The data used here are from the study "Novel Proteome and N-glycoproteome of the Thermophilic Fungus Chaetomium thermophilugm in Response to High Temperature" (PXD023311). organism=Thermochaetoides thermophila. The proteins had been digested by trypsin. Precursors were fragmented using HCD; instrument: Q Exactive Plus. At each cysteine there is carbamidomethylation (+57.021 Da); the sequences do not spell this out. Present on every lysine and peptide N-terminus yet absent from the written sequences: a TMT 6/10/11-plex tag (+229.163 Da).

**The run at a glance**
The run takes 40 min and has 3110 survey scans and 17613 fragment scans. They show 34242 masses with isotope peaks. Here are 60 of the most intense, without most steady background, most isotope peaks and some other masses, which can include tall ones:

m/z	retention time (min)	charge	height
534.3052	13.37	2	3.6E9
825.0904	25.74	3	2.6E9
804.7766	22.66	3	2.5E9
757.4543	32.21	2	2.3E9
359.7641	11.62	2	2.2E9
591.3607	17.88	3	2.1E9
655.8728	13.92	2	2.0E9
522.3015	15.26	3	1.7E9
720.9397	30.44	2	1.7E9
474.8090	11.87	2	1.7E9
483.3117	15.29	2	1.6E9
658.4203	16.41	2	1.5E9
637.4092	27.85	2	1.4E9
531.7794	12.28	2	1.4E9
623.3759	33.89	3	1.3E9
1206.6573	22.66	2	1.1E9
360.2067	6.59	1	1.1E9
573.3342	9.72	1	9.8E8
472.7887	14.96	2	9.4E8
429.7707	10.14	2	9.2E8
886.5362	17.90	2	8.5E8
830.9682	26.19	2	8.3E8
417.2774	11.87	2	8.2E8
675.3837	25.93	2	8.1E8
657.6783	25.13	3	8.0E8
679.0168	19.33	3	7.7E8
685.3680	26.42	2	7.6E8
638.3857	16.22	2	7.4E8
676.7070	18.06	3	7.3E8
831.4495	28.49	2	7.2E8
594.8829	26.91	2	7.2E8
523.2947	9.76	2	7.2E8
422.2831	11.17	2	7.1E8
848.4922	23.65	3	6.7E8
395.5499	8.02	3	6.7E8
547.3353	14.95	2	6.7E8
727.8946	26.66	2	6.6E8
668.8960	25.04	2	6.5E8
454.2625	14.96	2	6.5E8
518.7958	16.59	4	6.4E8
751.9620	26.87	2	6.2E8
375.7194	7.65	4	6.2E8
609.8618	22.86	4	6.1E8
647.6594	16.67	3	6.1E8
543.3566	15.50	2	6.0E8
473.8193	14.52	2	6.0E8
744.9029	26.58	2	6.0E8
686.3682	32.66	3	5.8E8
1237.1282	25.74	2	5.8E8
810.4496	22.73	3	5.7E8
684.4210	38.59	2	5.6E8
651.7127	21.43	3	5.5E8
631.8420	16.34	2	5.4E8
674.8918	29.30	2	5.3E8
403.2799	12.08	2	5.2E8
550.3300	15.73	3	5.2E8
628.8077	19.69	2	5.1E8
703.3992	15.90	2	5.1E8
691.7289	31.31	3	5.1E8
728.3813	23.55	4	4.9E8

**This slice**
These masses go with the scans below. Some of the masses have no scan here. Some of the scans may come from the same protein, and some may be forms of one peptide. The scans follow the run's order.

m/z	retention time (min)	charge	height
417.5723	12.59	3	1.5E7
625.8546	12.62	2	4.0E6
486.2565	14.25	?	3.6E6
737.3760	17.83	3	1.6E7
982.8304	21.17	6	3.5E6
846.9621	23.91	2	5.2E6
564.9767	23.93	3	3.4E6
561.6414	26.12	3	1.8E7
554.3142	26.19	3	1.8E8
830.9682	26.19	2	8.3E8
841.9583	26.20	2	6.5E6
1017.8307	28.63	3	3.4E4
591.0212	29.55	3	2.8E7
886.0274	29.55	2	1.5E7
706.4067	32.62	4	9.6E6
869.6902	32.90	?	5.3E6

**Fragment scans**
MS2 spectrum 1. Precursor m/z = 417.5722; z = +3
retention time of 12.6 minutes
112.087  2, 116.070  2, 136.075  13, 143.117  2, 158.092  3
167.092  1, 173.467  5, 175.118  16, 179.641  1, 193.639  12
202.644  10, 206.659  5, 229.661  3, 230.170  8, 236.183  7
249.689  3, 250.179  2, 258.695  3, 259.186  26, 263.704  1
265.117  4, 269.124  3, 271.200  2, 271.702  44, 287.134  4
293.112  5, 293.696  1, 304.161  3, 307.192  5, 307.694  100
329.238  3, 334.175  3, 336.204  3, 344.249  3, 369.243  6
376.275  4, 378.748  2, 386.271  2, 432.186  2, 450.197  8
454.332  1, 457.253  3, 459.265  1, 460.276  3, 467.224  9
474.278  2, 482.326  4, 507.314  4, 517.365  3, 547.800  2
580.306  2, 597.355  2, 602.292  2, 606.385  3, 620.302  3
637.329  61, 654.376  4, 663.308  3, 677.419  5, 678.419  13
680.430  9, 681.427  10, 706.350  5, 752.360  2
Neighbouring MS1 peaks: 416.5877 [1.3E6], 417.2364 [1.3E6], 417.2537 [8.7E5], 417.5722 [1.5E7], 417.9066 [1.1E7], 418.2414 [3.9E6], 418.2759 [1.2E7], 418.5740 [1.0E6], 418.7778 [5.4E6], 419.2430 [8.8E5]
Call: RLN[Deamidated]GIYER
Assignment confidence: confident
From: Glutathione reductase (CTHT_0001910, G0RZ70, Chaetomium thermophilum)
Annotation:
- 175.12: y1
- 304.16: y2
- 467.22: y3
- 580.31: y4
- 637.33: y5
- 752.36: y6
- 386.27: b1
- 193.64: b1++
- 250.18: b2++
- 307.69: b3++
- 336.20: b4++
- 474.28: b6++
- 158.09: y1-NH3
- 287.13: y2-NH3
- 450.20: y3-NH3
- 620.30: y5-NH3
- 482.33: b2-NH3
- 597.36: b3-NH3
- 654.38: b4-NH3
- 265.12: internal YE-CO
- 293.11: internal YE
- 334.18: internal GIY
- 112.09: Imm-R-NH3
- 136.08: Imm-Y
- 230.17: intact tag

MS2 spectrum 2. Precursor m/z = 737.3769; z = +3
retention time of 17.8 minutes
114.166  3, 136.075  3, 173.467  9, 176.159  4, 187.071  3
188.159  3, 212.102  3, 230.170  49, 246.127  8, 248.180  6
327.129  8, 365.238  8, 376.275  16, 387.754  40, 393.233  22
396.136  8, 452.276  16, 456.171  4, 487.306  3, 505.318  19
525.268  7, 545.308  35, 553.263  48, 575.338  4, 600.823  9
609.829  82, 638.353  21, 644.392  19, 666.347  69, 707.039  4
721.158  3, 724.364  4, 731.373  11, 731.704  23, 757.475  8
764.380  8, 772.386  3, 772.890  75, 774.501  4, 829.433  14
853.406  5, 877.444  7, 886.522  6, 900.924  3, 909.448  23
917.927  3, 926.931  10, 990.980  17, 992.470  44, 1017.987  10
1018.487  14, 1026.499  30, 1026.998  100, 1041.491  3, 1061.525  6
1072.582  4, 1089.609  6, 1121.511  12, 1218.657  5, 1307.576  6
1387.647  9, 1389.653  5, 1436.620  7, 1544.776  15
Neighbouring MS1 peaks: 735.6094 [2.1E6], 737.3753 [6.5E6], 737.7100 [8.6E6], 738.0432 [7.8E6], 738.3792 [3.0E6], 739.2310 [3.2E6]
Call: YCIPNDEGEEIREK
Assignment confidence: confident
From: Methyltransferase domain-containing protein (CTHT_0030420, G0S3S1, Chaetomium thermophilum)
Annotation:
- 376.28: y1
- 505.32: y2
- 774.50: y4
- 387.75: y4++
- 452.28: y5++
- 1089.61: y7
- 545.31: y7++
- 1218.66: y8
- 609.83: y8++
- 724.36: y10++
- 1544.78: y11
- 772.89: y11++
- 829.43: y12++
- 909.45: y13++
- 393.23: b1
- 553.26: b2
- 666.35: b3
- 877.44: b5
- 992.47: b6
- 1121.51: b7
- 1307.58: b9
- 1436.62: b10
- 853.41: b12++
- 917.93: b13++
- 487.31: y2-H2O
- 644.39: y3-NH3
- 757.48: y4-NH3
- 886.52: y5-NH3
- 1072.58: y7-NH3
- 600.82: y8-H2O++
- 764.38: y11-NH3++
- 365.24: a1
- 525.27: a2
- 638.35: a3
- 731.37: precursor-H2O+++
- 731.70: precursor-NH3+++
- 187.07: internal EG
- 212.10: internal PN
- 327.13: internal PND
- 456.17: internal PNDE
- 136.08: Imm-Y
- 230.17: intact tag

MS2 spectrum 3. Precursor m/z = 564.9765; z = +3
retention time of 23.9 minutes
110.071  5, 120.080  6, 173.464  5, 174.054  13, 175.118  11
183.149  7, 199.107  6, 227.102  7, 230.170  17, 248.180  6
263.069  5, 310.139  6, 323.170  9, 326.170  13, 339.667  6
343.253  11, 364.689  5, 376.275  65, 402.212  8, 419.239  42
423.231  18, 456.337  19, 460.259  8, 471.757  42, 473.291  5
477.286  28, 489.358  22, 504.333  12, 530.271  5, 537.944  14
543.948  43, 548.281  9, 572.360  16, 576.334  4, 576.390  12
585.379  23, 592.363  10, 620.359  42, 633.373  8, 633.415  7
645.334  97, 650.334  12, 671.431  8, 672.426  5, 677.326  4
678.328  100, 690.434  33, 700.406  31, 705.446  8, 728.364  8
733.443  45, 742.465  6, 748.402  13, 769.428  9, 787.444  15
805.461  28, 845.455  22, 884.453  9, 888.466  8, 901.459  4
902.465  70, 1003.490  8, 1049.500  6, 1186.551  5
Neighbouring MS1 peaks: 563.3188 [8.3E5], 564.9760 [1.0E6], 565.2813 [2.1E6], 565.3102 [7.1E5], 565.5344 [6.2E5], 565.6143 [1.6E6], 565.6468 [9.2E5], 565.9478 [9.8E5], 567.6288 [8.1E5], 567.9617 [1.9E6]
Call: TEW[Dioxidation]PLDGGSIK
Assignment confidence: probable
From: Copper acquisition factor BIM1-like domain-containing protein (CTHT_0074010, G0SI03, Chaetomium thermophilum)
Annotation:
- 376.28: y1
- 489.36: y2
- 576.39: y3
- 633.42: y4
- 690.43: y5
- 805.46: y6
- 460.26: b2
- 678.33: b3
- 888.47: b5
- 1003.49: b6
- 672.43: y5-H2O
- 787.44: y6-H2O
- 1186.55: b9-H2O
- 650.33: a3
- 326.17: internal PLD
- 230.17: intact tag

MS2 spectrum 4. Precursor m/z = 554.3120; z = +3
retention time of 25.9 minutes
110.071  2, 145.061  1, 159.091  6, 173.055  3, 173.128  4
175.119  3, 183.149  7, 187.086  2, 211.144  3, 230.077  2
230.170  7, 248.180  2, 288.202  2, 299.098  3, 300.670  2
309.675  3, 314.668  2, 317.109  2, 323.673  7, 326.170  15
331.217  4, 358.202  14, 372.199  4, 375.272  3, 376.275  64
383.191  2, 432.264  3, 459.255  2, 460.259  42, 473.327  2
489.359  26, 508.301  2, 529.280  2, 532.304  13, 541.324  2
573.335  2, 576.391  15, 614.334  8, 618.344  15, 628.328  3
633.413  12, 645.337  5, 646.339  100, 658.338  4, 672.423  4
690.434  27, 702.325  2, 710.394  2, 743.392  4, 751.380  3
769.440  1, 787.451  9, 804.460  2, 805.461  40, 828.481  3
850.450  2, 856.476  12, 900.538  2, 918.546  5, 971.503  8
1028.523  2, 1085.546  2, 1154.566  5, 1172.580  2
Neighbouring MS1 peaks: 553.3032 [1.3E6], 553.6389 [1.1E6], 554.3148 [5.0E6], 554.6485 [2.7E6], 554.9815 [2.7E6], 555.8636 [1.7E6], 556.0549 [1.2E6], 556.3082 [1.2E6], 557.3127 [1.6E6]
Against scan 3, the neutral mass is about 31.99 Da lighter. Shared peaks include that scan's b2, y1, y2, y3, y4, y5 and y6. Shifted by that mass: that scan's b3 to 646.34, b5 to 856.48, b6 to 971.50.
Call: TEWPLDGGSIK
Assignment confidence: confident
From: Copper acquisition factor BIM1-like domain-containing protein (CTHT_0074010, G0SI03, Chaetomium thermophilum)
Annotation:
- 376.28: y1
- 489.36: y2
- 576.39: y3
- 633.41: y4
- 690.43: y5
- 805.46: y6
- 918.55: y7
- 508.30: y8++
- 331.22: b1
- 460.26: b2
- 646.34: b3
- 743.39: b4
- 856.48: b5
- 971.50: b6
- 1028.52: b7
- 1085.55: b8
- 1172.58: b9
- 672.42: y5-H2O
- 787.45: y6-H2O
- 900.54: y7-H2O
- 628.33: b3-H2O
- 1154.57: b9-H2O
- 432.26: a2
- 618.34: a3
- 828.48: a5
- 145.06: internal GS
- 173.06: internal DG
- 183.15: internal PL-CO
- 211.14: internal PL
- 230.08: internal DGG
- 317.11: internal DGGS
- 326.17: internal PLD
- 383.19: internal PLDG
- 159.09: Imm-W
- 230.17: intact tag

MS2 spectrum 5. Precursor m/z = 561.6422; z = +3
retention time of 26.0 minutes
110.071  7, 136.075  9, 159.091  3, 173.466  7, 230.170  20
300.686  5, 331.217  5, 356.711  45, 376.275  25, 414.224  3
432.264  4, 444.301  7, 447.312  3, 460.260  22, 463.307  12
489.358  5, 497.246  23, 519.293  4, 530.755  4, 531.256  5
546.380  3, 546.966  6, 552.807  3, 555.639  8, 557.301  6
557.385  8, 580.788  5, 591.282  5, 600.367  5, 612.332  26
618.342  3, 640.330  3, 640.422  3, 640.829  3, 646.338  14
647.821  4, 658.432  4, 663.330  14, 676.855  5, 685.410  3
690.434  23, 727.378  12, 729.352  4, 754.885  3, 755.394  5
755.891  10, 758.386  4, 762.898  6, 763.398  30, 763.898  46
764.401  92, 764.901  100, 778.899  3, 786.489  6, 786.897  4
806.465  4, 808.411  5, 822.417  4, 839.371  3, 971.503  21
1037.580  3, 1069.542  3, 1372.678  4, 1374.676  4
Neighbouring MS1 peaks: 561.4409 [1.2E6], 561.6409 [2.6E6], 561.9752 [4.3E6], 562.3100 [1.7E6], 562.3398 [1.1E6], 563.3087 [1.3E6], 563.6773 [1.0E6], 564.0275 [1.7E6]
Compared with scan 4, this peptide measures about 21.99 Da heavier. The peaks in common include scan 4's b1, b2, b3, y1, y2 and y5. Moved by the same mass, divided by the ion's charge: that scan's y8++ to 519.29.
Call: TEWPLDGGSIK with a sodium ion in place of a proton (+21.982 Da); the site is not settled
Assignment confidence: probable
From: Copper acquisition factor BIM1-like domain-containing protein (CTHT_0074010, G0SI03, Chaetomium thermophilum)
Annotation:
- 376.28: y1
- 489.36: y2
- 690.43: y5
- 414.22: y6++
- 1037.58: y8
- 519.29: y8++
- 612.33: y9++
- 676.86: y10++
- 331.22: b1
- 460.26: b2
- 646.34: b3
- 432.26: a2
- 618.34: a3
- 555.64: precursor-H2O+++
- 159.09: Imm-W
- 230.17: intact tag

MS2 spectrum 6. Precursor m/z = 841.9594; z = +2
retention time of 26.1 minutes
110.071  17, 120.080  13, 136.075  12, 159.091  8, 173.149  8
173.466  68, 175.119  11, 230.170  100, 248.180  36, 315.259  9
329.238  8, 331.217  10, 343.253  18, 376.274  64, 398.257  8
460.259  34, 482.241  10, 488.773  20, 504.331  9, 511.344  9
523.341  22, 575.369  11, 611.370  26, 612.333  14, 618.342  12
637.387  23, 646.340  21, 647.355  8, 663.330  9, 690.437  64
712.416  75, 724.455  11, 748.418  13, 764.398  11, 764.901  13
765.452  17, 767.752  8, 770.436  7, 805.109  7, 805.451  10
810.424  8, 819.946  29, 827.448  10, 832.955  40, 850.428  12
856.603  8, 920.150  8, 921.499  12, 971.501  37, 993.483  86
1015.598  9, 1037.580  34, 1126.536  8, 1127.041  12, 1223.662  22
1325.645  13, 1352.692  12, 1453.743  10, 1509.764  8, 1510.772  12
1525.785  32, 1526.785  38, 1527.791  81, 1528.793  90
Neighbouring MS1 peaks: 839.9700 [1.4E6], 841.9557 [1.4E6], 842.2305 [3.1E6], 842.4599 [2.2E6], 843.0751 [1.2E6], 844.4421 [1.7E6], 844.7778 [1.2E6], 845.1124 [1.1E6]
The same neutral mass as scan 5, in a different charge state and at about the same time. Recurring here: that scan's b1, b2, b3, y1, y5, y8 and y9++.
Call: TEWPLDGGSIK with a sodium ion in place of a proton (+21.982 Da) (unlocalised)
Assignment confidence: probable
From: Copper acquisition factor BIM1-like domain-containing protein (CTHT_0074010, G0SI03, Chaetomium thermophilum)
Annotation:
- 376.27: y1
- 690.44: y5
- 827.45: y6
- 1037.58: y8
- 1223.66: y9
- 612.33: y9++
- 1352.69: y10
- 331.22: b1
- 460.26: b2
- 646.34: b3
- 993.48: b6
- 810.42: y6-NH3
- 618.34: a3
- 832.96: precursor-H2O++
- 159.09: Imm-W
- 230.17: intact tag

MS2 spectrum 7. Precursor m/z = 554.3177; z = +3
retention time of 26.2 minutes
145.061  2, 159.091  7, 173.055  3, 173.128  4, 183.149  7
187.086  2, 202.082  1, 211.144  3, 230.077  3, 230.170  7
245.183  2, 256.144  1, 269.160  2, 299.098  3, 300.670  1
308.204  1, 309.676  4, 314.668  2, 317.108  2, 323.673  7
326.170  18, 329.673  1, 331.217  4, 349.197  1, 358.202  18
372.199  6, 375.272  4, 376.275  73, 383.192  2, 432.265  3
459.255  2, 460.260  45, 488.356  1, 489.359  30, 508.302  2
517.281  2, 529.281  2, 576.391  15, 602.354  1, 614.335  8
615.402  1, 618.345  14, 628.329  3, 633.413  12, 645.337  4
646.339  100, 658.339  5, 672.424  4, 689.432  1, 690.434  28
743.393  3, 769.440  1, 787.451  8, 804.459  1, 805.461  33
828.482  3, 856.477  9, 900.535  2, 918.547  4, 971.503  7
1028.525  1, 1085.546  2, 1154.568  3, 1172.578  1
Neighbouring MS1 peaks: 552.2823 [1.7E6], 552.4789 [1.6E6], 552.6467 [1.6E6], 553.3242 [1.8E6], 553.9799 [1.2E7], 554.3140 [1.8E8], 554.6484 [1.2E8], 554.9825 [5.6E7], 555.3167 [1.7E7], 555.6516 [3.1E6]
The same precursor as scan 4 and at about the same time. Recurring here: scan 4's y1, y2, y3, y4, y5, y6, y7 and y8++.
Call: TEWPLDGGSIK
Assignment confidence: probable
From: Copper acquisition factor BIM1-like domain-containing protein (CTHT_0074010, G0SI03, Chaetomium thermophilum)
Annotation:
- 376.28: y1
- 489.36: y2
- 245.18: y2++
- 576.39: y3
- 633.41: y4
- 690.43: y5
- 805.46: y6
- 918.55: y7
- 508.30: y8++
- 331.22: b1
- 460.26: b2
- 646.34: b3
- 743.39: b4
- 856.48: b5
- 971.50: b6
- 1028.53: b7
- 1085.55: b8
- 1172.58: b9
- 615.40: y4-H2O
- 308.20: y4-H2O++
- 672.42: y5-H2O
- 787.45: y6-H2O
- 900.54: y7-H2O
- 628.33: b3-H2O
- 1154.57: b9-H2O
- 432.27: a2
- 618.35: a3
- 828.48: a5
- 145.06: internal GS
- 173.06: internal DG
- 183.15: internal PL-CO
- 202.08: internal GGS
- 211.14: internal PL
- 230.08: internal DGG
- 317.11: internal DGGS
- 326.17: internal PLD
- 383.19: internal PLDG
- 159.09: Imm-W
- 230.17: intact tag

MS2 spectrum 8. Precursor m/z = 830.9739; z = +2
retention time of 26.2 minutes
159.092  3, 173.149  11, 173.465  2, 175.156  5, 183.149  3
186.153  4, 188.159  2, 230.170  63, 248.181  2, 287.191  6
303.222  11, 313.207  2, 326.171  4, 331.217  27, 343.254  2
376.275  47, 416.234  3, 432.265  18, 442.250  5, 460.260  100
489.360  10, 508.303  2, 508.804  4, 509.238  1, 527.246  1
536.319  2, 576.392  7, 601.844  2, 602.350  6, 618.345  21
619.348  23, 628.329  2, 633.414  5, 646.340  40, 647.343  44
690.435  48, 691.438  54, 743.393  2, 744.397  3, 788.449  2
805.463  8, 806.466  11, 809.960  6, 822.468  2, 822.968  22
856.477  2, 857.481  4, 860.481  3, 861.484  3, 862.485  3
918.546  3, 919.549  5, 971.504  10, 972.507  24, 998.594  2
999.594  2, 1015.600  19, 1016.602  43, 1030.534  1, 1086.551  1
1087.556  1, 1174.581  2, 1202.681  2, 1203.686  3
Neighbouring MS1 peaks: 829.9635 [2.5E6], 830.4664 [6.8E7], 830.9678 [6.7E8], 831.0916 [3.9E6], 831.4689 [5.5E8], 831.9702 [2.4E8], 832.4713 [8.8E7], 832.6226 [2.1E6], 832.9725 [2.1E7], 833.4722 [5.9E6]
The same neutral mass as scan 7, at another charge and at about the same time. Shared peaks include scan 7's y1, y2, y3, y4, y5, y6, y7 and y8++.
Call: TEWPLDGGSIK
Assignment confidence: probable
From: Copper acquisition factor BIM1-like domain-containing protein (CTHT_0074010, G0SI03, Chaetomium thermophilum)
Annotation:
- 376.28: y1
- 489.36: y2
- 576.39: y3
- 633.41: y4
- 690.44: y5
- 805.46: y6
- 918.55: y7
- 1015.60: y8
- 508.30: y8++
- 331.22: b1
- 460.26: b2
- 646.34: b3
- 743.39: b4
- 856.48: b5
- 971.50: b6
- 442.25: b2-H2O
- 628.33: b3-H2O
- 303.22: a1
- 432.27: a2
- 618.35: a3
- 326.17: internal PLD
- 527.25: internal PLDGGS
- 159.09: Imm-W
- 230.17: intact tag

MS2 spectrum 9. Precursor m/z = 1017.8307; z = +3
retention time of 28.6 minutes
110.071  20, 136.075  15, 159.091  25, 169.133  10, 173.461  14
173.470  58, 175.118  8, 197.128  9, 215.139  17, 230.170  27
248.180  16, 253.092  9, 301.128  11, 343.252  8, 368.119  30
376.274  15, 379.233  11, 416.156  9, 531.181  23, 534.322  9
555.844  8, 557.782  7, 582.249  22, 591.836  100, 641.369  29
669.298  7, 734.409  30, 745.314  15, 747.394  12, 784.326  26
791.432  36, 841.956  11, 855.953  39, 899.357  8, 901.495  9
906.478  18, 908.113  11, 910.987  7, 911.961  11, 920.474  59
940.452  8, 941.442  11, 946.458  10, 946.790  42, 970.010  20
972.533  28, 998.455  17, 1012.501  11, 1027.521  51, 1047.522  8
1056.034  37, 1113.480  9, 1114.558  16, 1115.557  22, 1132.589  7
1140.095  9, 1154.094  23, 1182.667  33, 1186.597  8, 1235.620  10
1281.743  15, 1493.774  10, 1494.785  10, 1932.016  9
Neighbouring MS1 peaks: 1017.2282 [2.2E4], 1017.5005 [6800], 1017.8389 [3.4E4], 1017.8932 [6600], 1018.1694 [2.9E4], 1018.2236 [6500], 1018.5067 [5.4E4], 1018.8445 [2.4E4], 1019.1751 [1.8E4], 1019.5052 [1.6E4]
Call: IGRPITAEDVWNEEVDGPVYHDDPV
Assignment confidence: confident
From: endo-1,4-beta-xylanase (CTHT_0049750, G0SBC5, Chaetomium thermophilum)
Annotation:
- 215.14: y2
- 582.25: y5
- 745.31: y6
- 941.44: y8
- 998.46: y9
- 1113.48: y10
- 343.25: b1
- 534.32: b8++
- 1182.67: b9
- 591.84: b9++
- 1281.74: b10
- 641.37: b10++
- 734.41: b11++
- 791.43: b12++
- 855.95: b13++
- 920.47: b14++
- 970.01: b15++
- 1027.52: b16++
- 1056.03: b17++
- 1154.09: b19++
- 1235.62: b20++
- 197.13: y2-H2O
- 784.33: y14-NH3++
- 911.96: b14-NH3++
- 1047.52: b17-NH3++
- 253.09: internal HD
- 301.13: internal WN
- 368.12: internal HDD
- 416.16: internal YHD
- 531.18: internal YHDD
- 110.07: Imm-H
- 136.08: Imm-Y
- 159.09: Imm-W
- 230.17: intact tag

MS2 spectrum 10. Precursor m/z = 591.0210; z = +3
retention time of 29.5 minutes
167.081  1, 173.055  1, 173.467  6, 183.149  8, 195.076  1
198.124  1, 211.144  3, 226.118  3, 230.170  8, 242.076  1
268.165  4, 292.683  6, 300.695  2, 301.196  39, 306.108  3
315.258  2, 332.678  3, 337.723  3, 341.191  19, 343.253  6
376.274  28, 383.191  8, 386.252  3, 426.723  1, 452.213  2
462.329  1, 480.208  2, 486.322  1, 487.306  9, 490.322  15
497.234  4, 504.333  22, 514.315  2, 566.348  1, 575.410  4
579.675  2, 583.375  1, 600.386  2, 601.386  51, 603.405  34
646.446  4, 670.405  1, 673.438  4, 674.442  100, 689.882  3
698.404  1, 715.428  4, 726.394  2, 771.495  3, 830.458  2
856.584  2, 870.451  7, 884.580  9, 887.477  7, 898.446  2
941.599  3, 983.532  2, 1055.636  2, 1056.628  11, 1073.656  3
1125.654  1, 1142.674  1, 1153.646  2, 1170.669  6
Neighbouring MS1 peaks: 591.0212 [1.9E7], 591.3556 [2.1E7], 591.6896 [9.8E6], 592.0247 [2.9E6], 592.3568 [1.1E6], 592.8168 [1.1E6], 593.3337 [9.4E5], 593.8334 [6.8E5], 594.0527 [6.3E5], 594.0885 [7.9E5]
Call: LFLAPIGDNPQK
Assignment confidence: confident
From: Methyltransferase domain-containing protein (CTHT_0030420, G0S3S1, Chaetomium thermophilum)
Annotation:
- 376.27: y1
- 504.33: y2
- 601.39: y3
- 301.20: y3++
- 715.43: y4
- 830.46: y5
- 887.48: y6
- 343.25: b1
- 490.32: b2
- 603.41: b3
- 674.44: b4
- 771.50: b5
- 884.58: b6
- 941.60: b7
- 1056.63: b8
- 1170.67: b9
- 486.32: y2-H2O
- 487.31: y2-NH3
- 583.38: y3-H2O
- 292.68: y3-NH3++
- 698.40: y4-NH3
- 870.45: y6-NH3
- 983.53: y7-NH3
- 1153.65: b9-NH3
- 315.26: a1
- 462.33: a2
- 575.41: a3
- 646.45: a4
- 856.58: a6
- 1142.67: a9
- 173.06: internal GD
- 183.15: internal PI-CO
- 198.12: internal PQ-CO
- 211.14: internal PI
- 226.12: internal PQ
- 268.17: internal PIG
- 383.19: internal PIGD
- 497.23: internal PIGDN
- 230.17: intact tag

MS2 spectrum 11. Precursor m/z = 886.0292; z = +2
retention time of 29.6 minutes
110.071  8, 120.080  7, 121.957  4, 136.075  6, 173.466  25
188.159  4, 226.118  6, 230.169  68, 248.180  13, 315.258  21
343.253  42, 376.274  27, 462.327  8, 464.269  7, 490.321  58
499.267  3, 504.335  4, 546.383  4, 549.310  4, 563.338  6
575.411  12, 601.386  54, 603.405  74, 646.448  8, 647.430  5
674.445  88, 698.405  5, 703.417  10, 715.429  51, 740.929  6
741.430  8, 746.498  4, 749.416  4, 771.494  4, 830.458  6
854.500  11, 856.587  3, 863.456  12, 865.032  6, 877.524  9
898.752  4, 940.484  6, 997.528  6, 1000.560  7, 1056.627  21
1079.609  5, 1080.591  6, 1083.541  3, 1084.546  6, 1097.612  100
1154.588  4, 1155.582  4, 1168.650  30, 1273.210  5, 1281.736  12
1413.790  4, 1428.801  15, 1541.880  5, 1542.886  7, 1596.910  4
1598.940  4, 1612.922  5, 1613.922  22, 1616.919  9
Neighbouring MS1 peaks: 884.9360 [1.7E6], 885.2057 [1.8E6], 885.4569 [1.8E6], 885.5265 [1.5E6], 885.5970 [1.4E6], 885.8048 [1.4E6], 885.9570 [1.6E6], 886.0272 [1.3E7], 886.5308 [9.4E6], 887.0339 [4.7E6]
The same neutral mass as scan 10, at another charge and at about the same time. The peaks in common include that scan's b4, b5, b8, y1, y2, y3, y4 and y5.
Call: LFLAPIGDNPQK
Assignment confidence: confident
From: Methyltransferase domain-containing protein (CTHT_0030420, G0S3S1, Chaetomium thermophilum)
Annotation:
- 376.27: y1
- 504.34: y2
- 601.39: y3
- 715.43: y4
- 830.46: y5
- 1000.56: y7
- 1097.61: y8
- 549.31: y8++
- 1168.65: y9
- 1281.74: y10
- 1428.80: y11
- 343.25: b1
- 490.32: b2
- 603.41: b3
- 674.45: b4
- 771.49: b5
- 1056.63: b8
- 698.41: y4-NH3
- 1079.61: y8-H2O
- 1080.59: y8-NH3
- 315.26: a1
- 462.33: a2
- 575.41: a3
- 646.45: a4
- 226.12: internal PQ
- 120.08: Imm-F
- 230.17: intact tag

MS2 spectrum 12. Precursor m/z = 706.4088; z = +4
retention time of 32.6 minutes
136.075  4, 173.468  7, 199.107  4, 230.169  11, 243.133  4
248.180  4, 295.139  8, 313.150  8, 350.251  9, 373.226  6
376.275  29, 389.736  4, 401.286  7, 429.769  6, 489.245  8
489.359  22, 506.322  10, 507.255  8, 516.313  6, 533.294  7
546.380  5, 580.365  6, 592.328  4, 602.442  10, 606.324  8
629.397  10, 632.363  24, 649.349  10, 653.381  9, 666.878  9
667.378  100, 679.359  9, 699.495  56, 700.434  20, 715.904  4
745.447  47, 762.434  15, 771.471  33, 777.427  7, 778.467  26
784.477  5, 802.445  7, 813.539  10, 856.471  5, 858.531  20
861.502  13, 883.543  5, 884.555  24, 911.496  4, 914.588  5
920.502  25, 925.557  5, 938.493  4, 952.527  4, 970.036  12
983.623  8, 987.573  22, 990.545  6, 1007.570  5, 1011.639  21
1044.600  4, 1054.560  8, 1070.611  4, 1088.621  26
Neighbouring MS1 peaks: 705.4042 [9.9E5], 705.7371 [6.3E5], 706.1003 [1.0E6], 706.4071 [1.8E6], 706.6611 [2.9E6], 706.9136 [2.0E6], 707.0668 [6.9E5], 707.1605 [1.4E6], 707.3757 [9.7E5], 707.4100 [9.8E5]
Call: YAQSPEAKPPPSQVLAALDLIR
Assignment confidence: confident
From: General negative regulator of transcription subunit 1 (CTHT_0042750, G0SAL9, Chaetomium thermophilum)
Annotation:
- 401.29: y3
- 516.31: y4
- 629.40: y5
- 700.43: y6
- 771.47: y7
- 884.56: y8
- 983.62: y9
- 592.33: b3
- 679.36: b4
- 667.38: b8++
- 715.90: b9++
- 856.47: b12++
- 920.50: b13++
- 970.04: b14++
- 911.50: b13-H2O++
- 295.14: internal QSP-H2O
- 313.15: internal QSP
- 507.26: internal PPPSQ
- 606.32: internal PPPSQV
- 136.08: Imm-Y
- 230.17: intact tag

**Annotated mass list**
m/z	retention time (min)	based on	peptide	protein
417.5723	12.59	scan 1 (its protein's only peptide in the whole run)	RLN[Deamidated]GIYER	Glutathione reductase (G0RZ70) (rests on one peptide)
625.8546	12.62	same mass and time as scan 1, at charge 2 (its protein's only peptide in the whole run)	RLN[Deamidated]GIYER	Glutathione reductase (G0RZ70) (rests on one peptide)
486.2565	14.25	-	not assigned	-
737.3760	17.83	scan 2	YCIPNDEGEEIREK	Methyltransferase domain-containing protein (G0S3S1)
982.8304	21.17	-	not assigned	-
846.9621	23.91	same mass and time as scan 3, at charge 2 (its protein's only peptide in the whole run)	TEW[Dioxidation]PLDGGSIK	Copper acquisition factor BIM1-like domain-containing protein (G0SI03) (rests on one peptide)
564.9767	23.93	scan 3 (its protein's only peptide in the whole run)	TEW[Dioxidation]PLDGGSIK	Copper acquisition factor BIM1-like domain-containing protein (G0SI03) (rests on one peptide)
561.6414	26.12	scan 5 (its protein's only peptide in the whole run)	TEWPLDGGSIK and a sodium ion in place of a proton (+21.982 Da), position not fixed by the fragments	Copper acquisition factor BIM1-like domain-containing protein (G0SI03) (rests on one peptide)
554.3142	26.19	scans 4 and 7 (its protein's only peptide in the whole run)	TEWPLDGGSIK	Copper acquisition factor BIM1-like domain-containing protein (G0SI03) (rests on one peptide)
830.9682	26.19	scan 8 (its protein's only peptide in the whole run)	TEWPLDGGSIK	Copper acquisition factor BIM1-like domain-containing protein (G0SI03) (rests on one peptide)
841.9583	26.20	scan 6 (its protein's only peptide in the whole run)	TEWPLDGGSIK and a sodium ion in place of a proton (+21.982 Da), position not fixed by the fragments	Copper acquisition factor BIM1-like domain-containing protein (G0SI03) (rests on one peptide)
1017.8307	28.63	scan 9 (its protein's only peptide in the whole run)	IGRPITAEDVWNEEVDGPVYHDDPV	endo-1,4-beta-xylanase (G0SBC5) (rests on one peptide)
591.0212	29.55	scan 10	LFLAPIGDNPQK	Methyltransferase domain-containing protein (G0S3S1)
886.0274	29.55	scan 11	LFLAPIGDNPQK	Methyltransferase domain-containing protein (G0S3S1)
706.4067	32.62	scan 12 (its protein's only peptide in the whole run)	YAQSPEAKPPPSQVLAALDLIR	General negative regulator of transcription subunit 1 (G0SAL9) (rests on one peptide)
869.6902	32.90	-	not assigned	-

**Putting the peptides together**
- Scans 2, 10 and 11: 2 peptides of Methyltransferase domain-containing protein (CTHT_0030420, G0S3S1, Chaetomium thermophilum). These scans cover residues 53-66 and 80-91 of its 323 residues.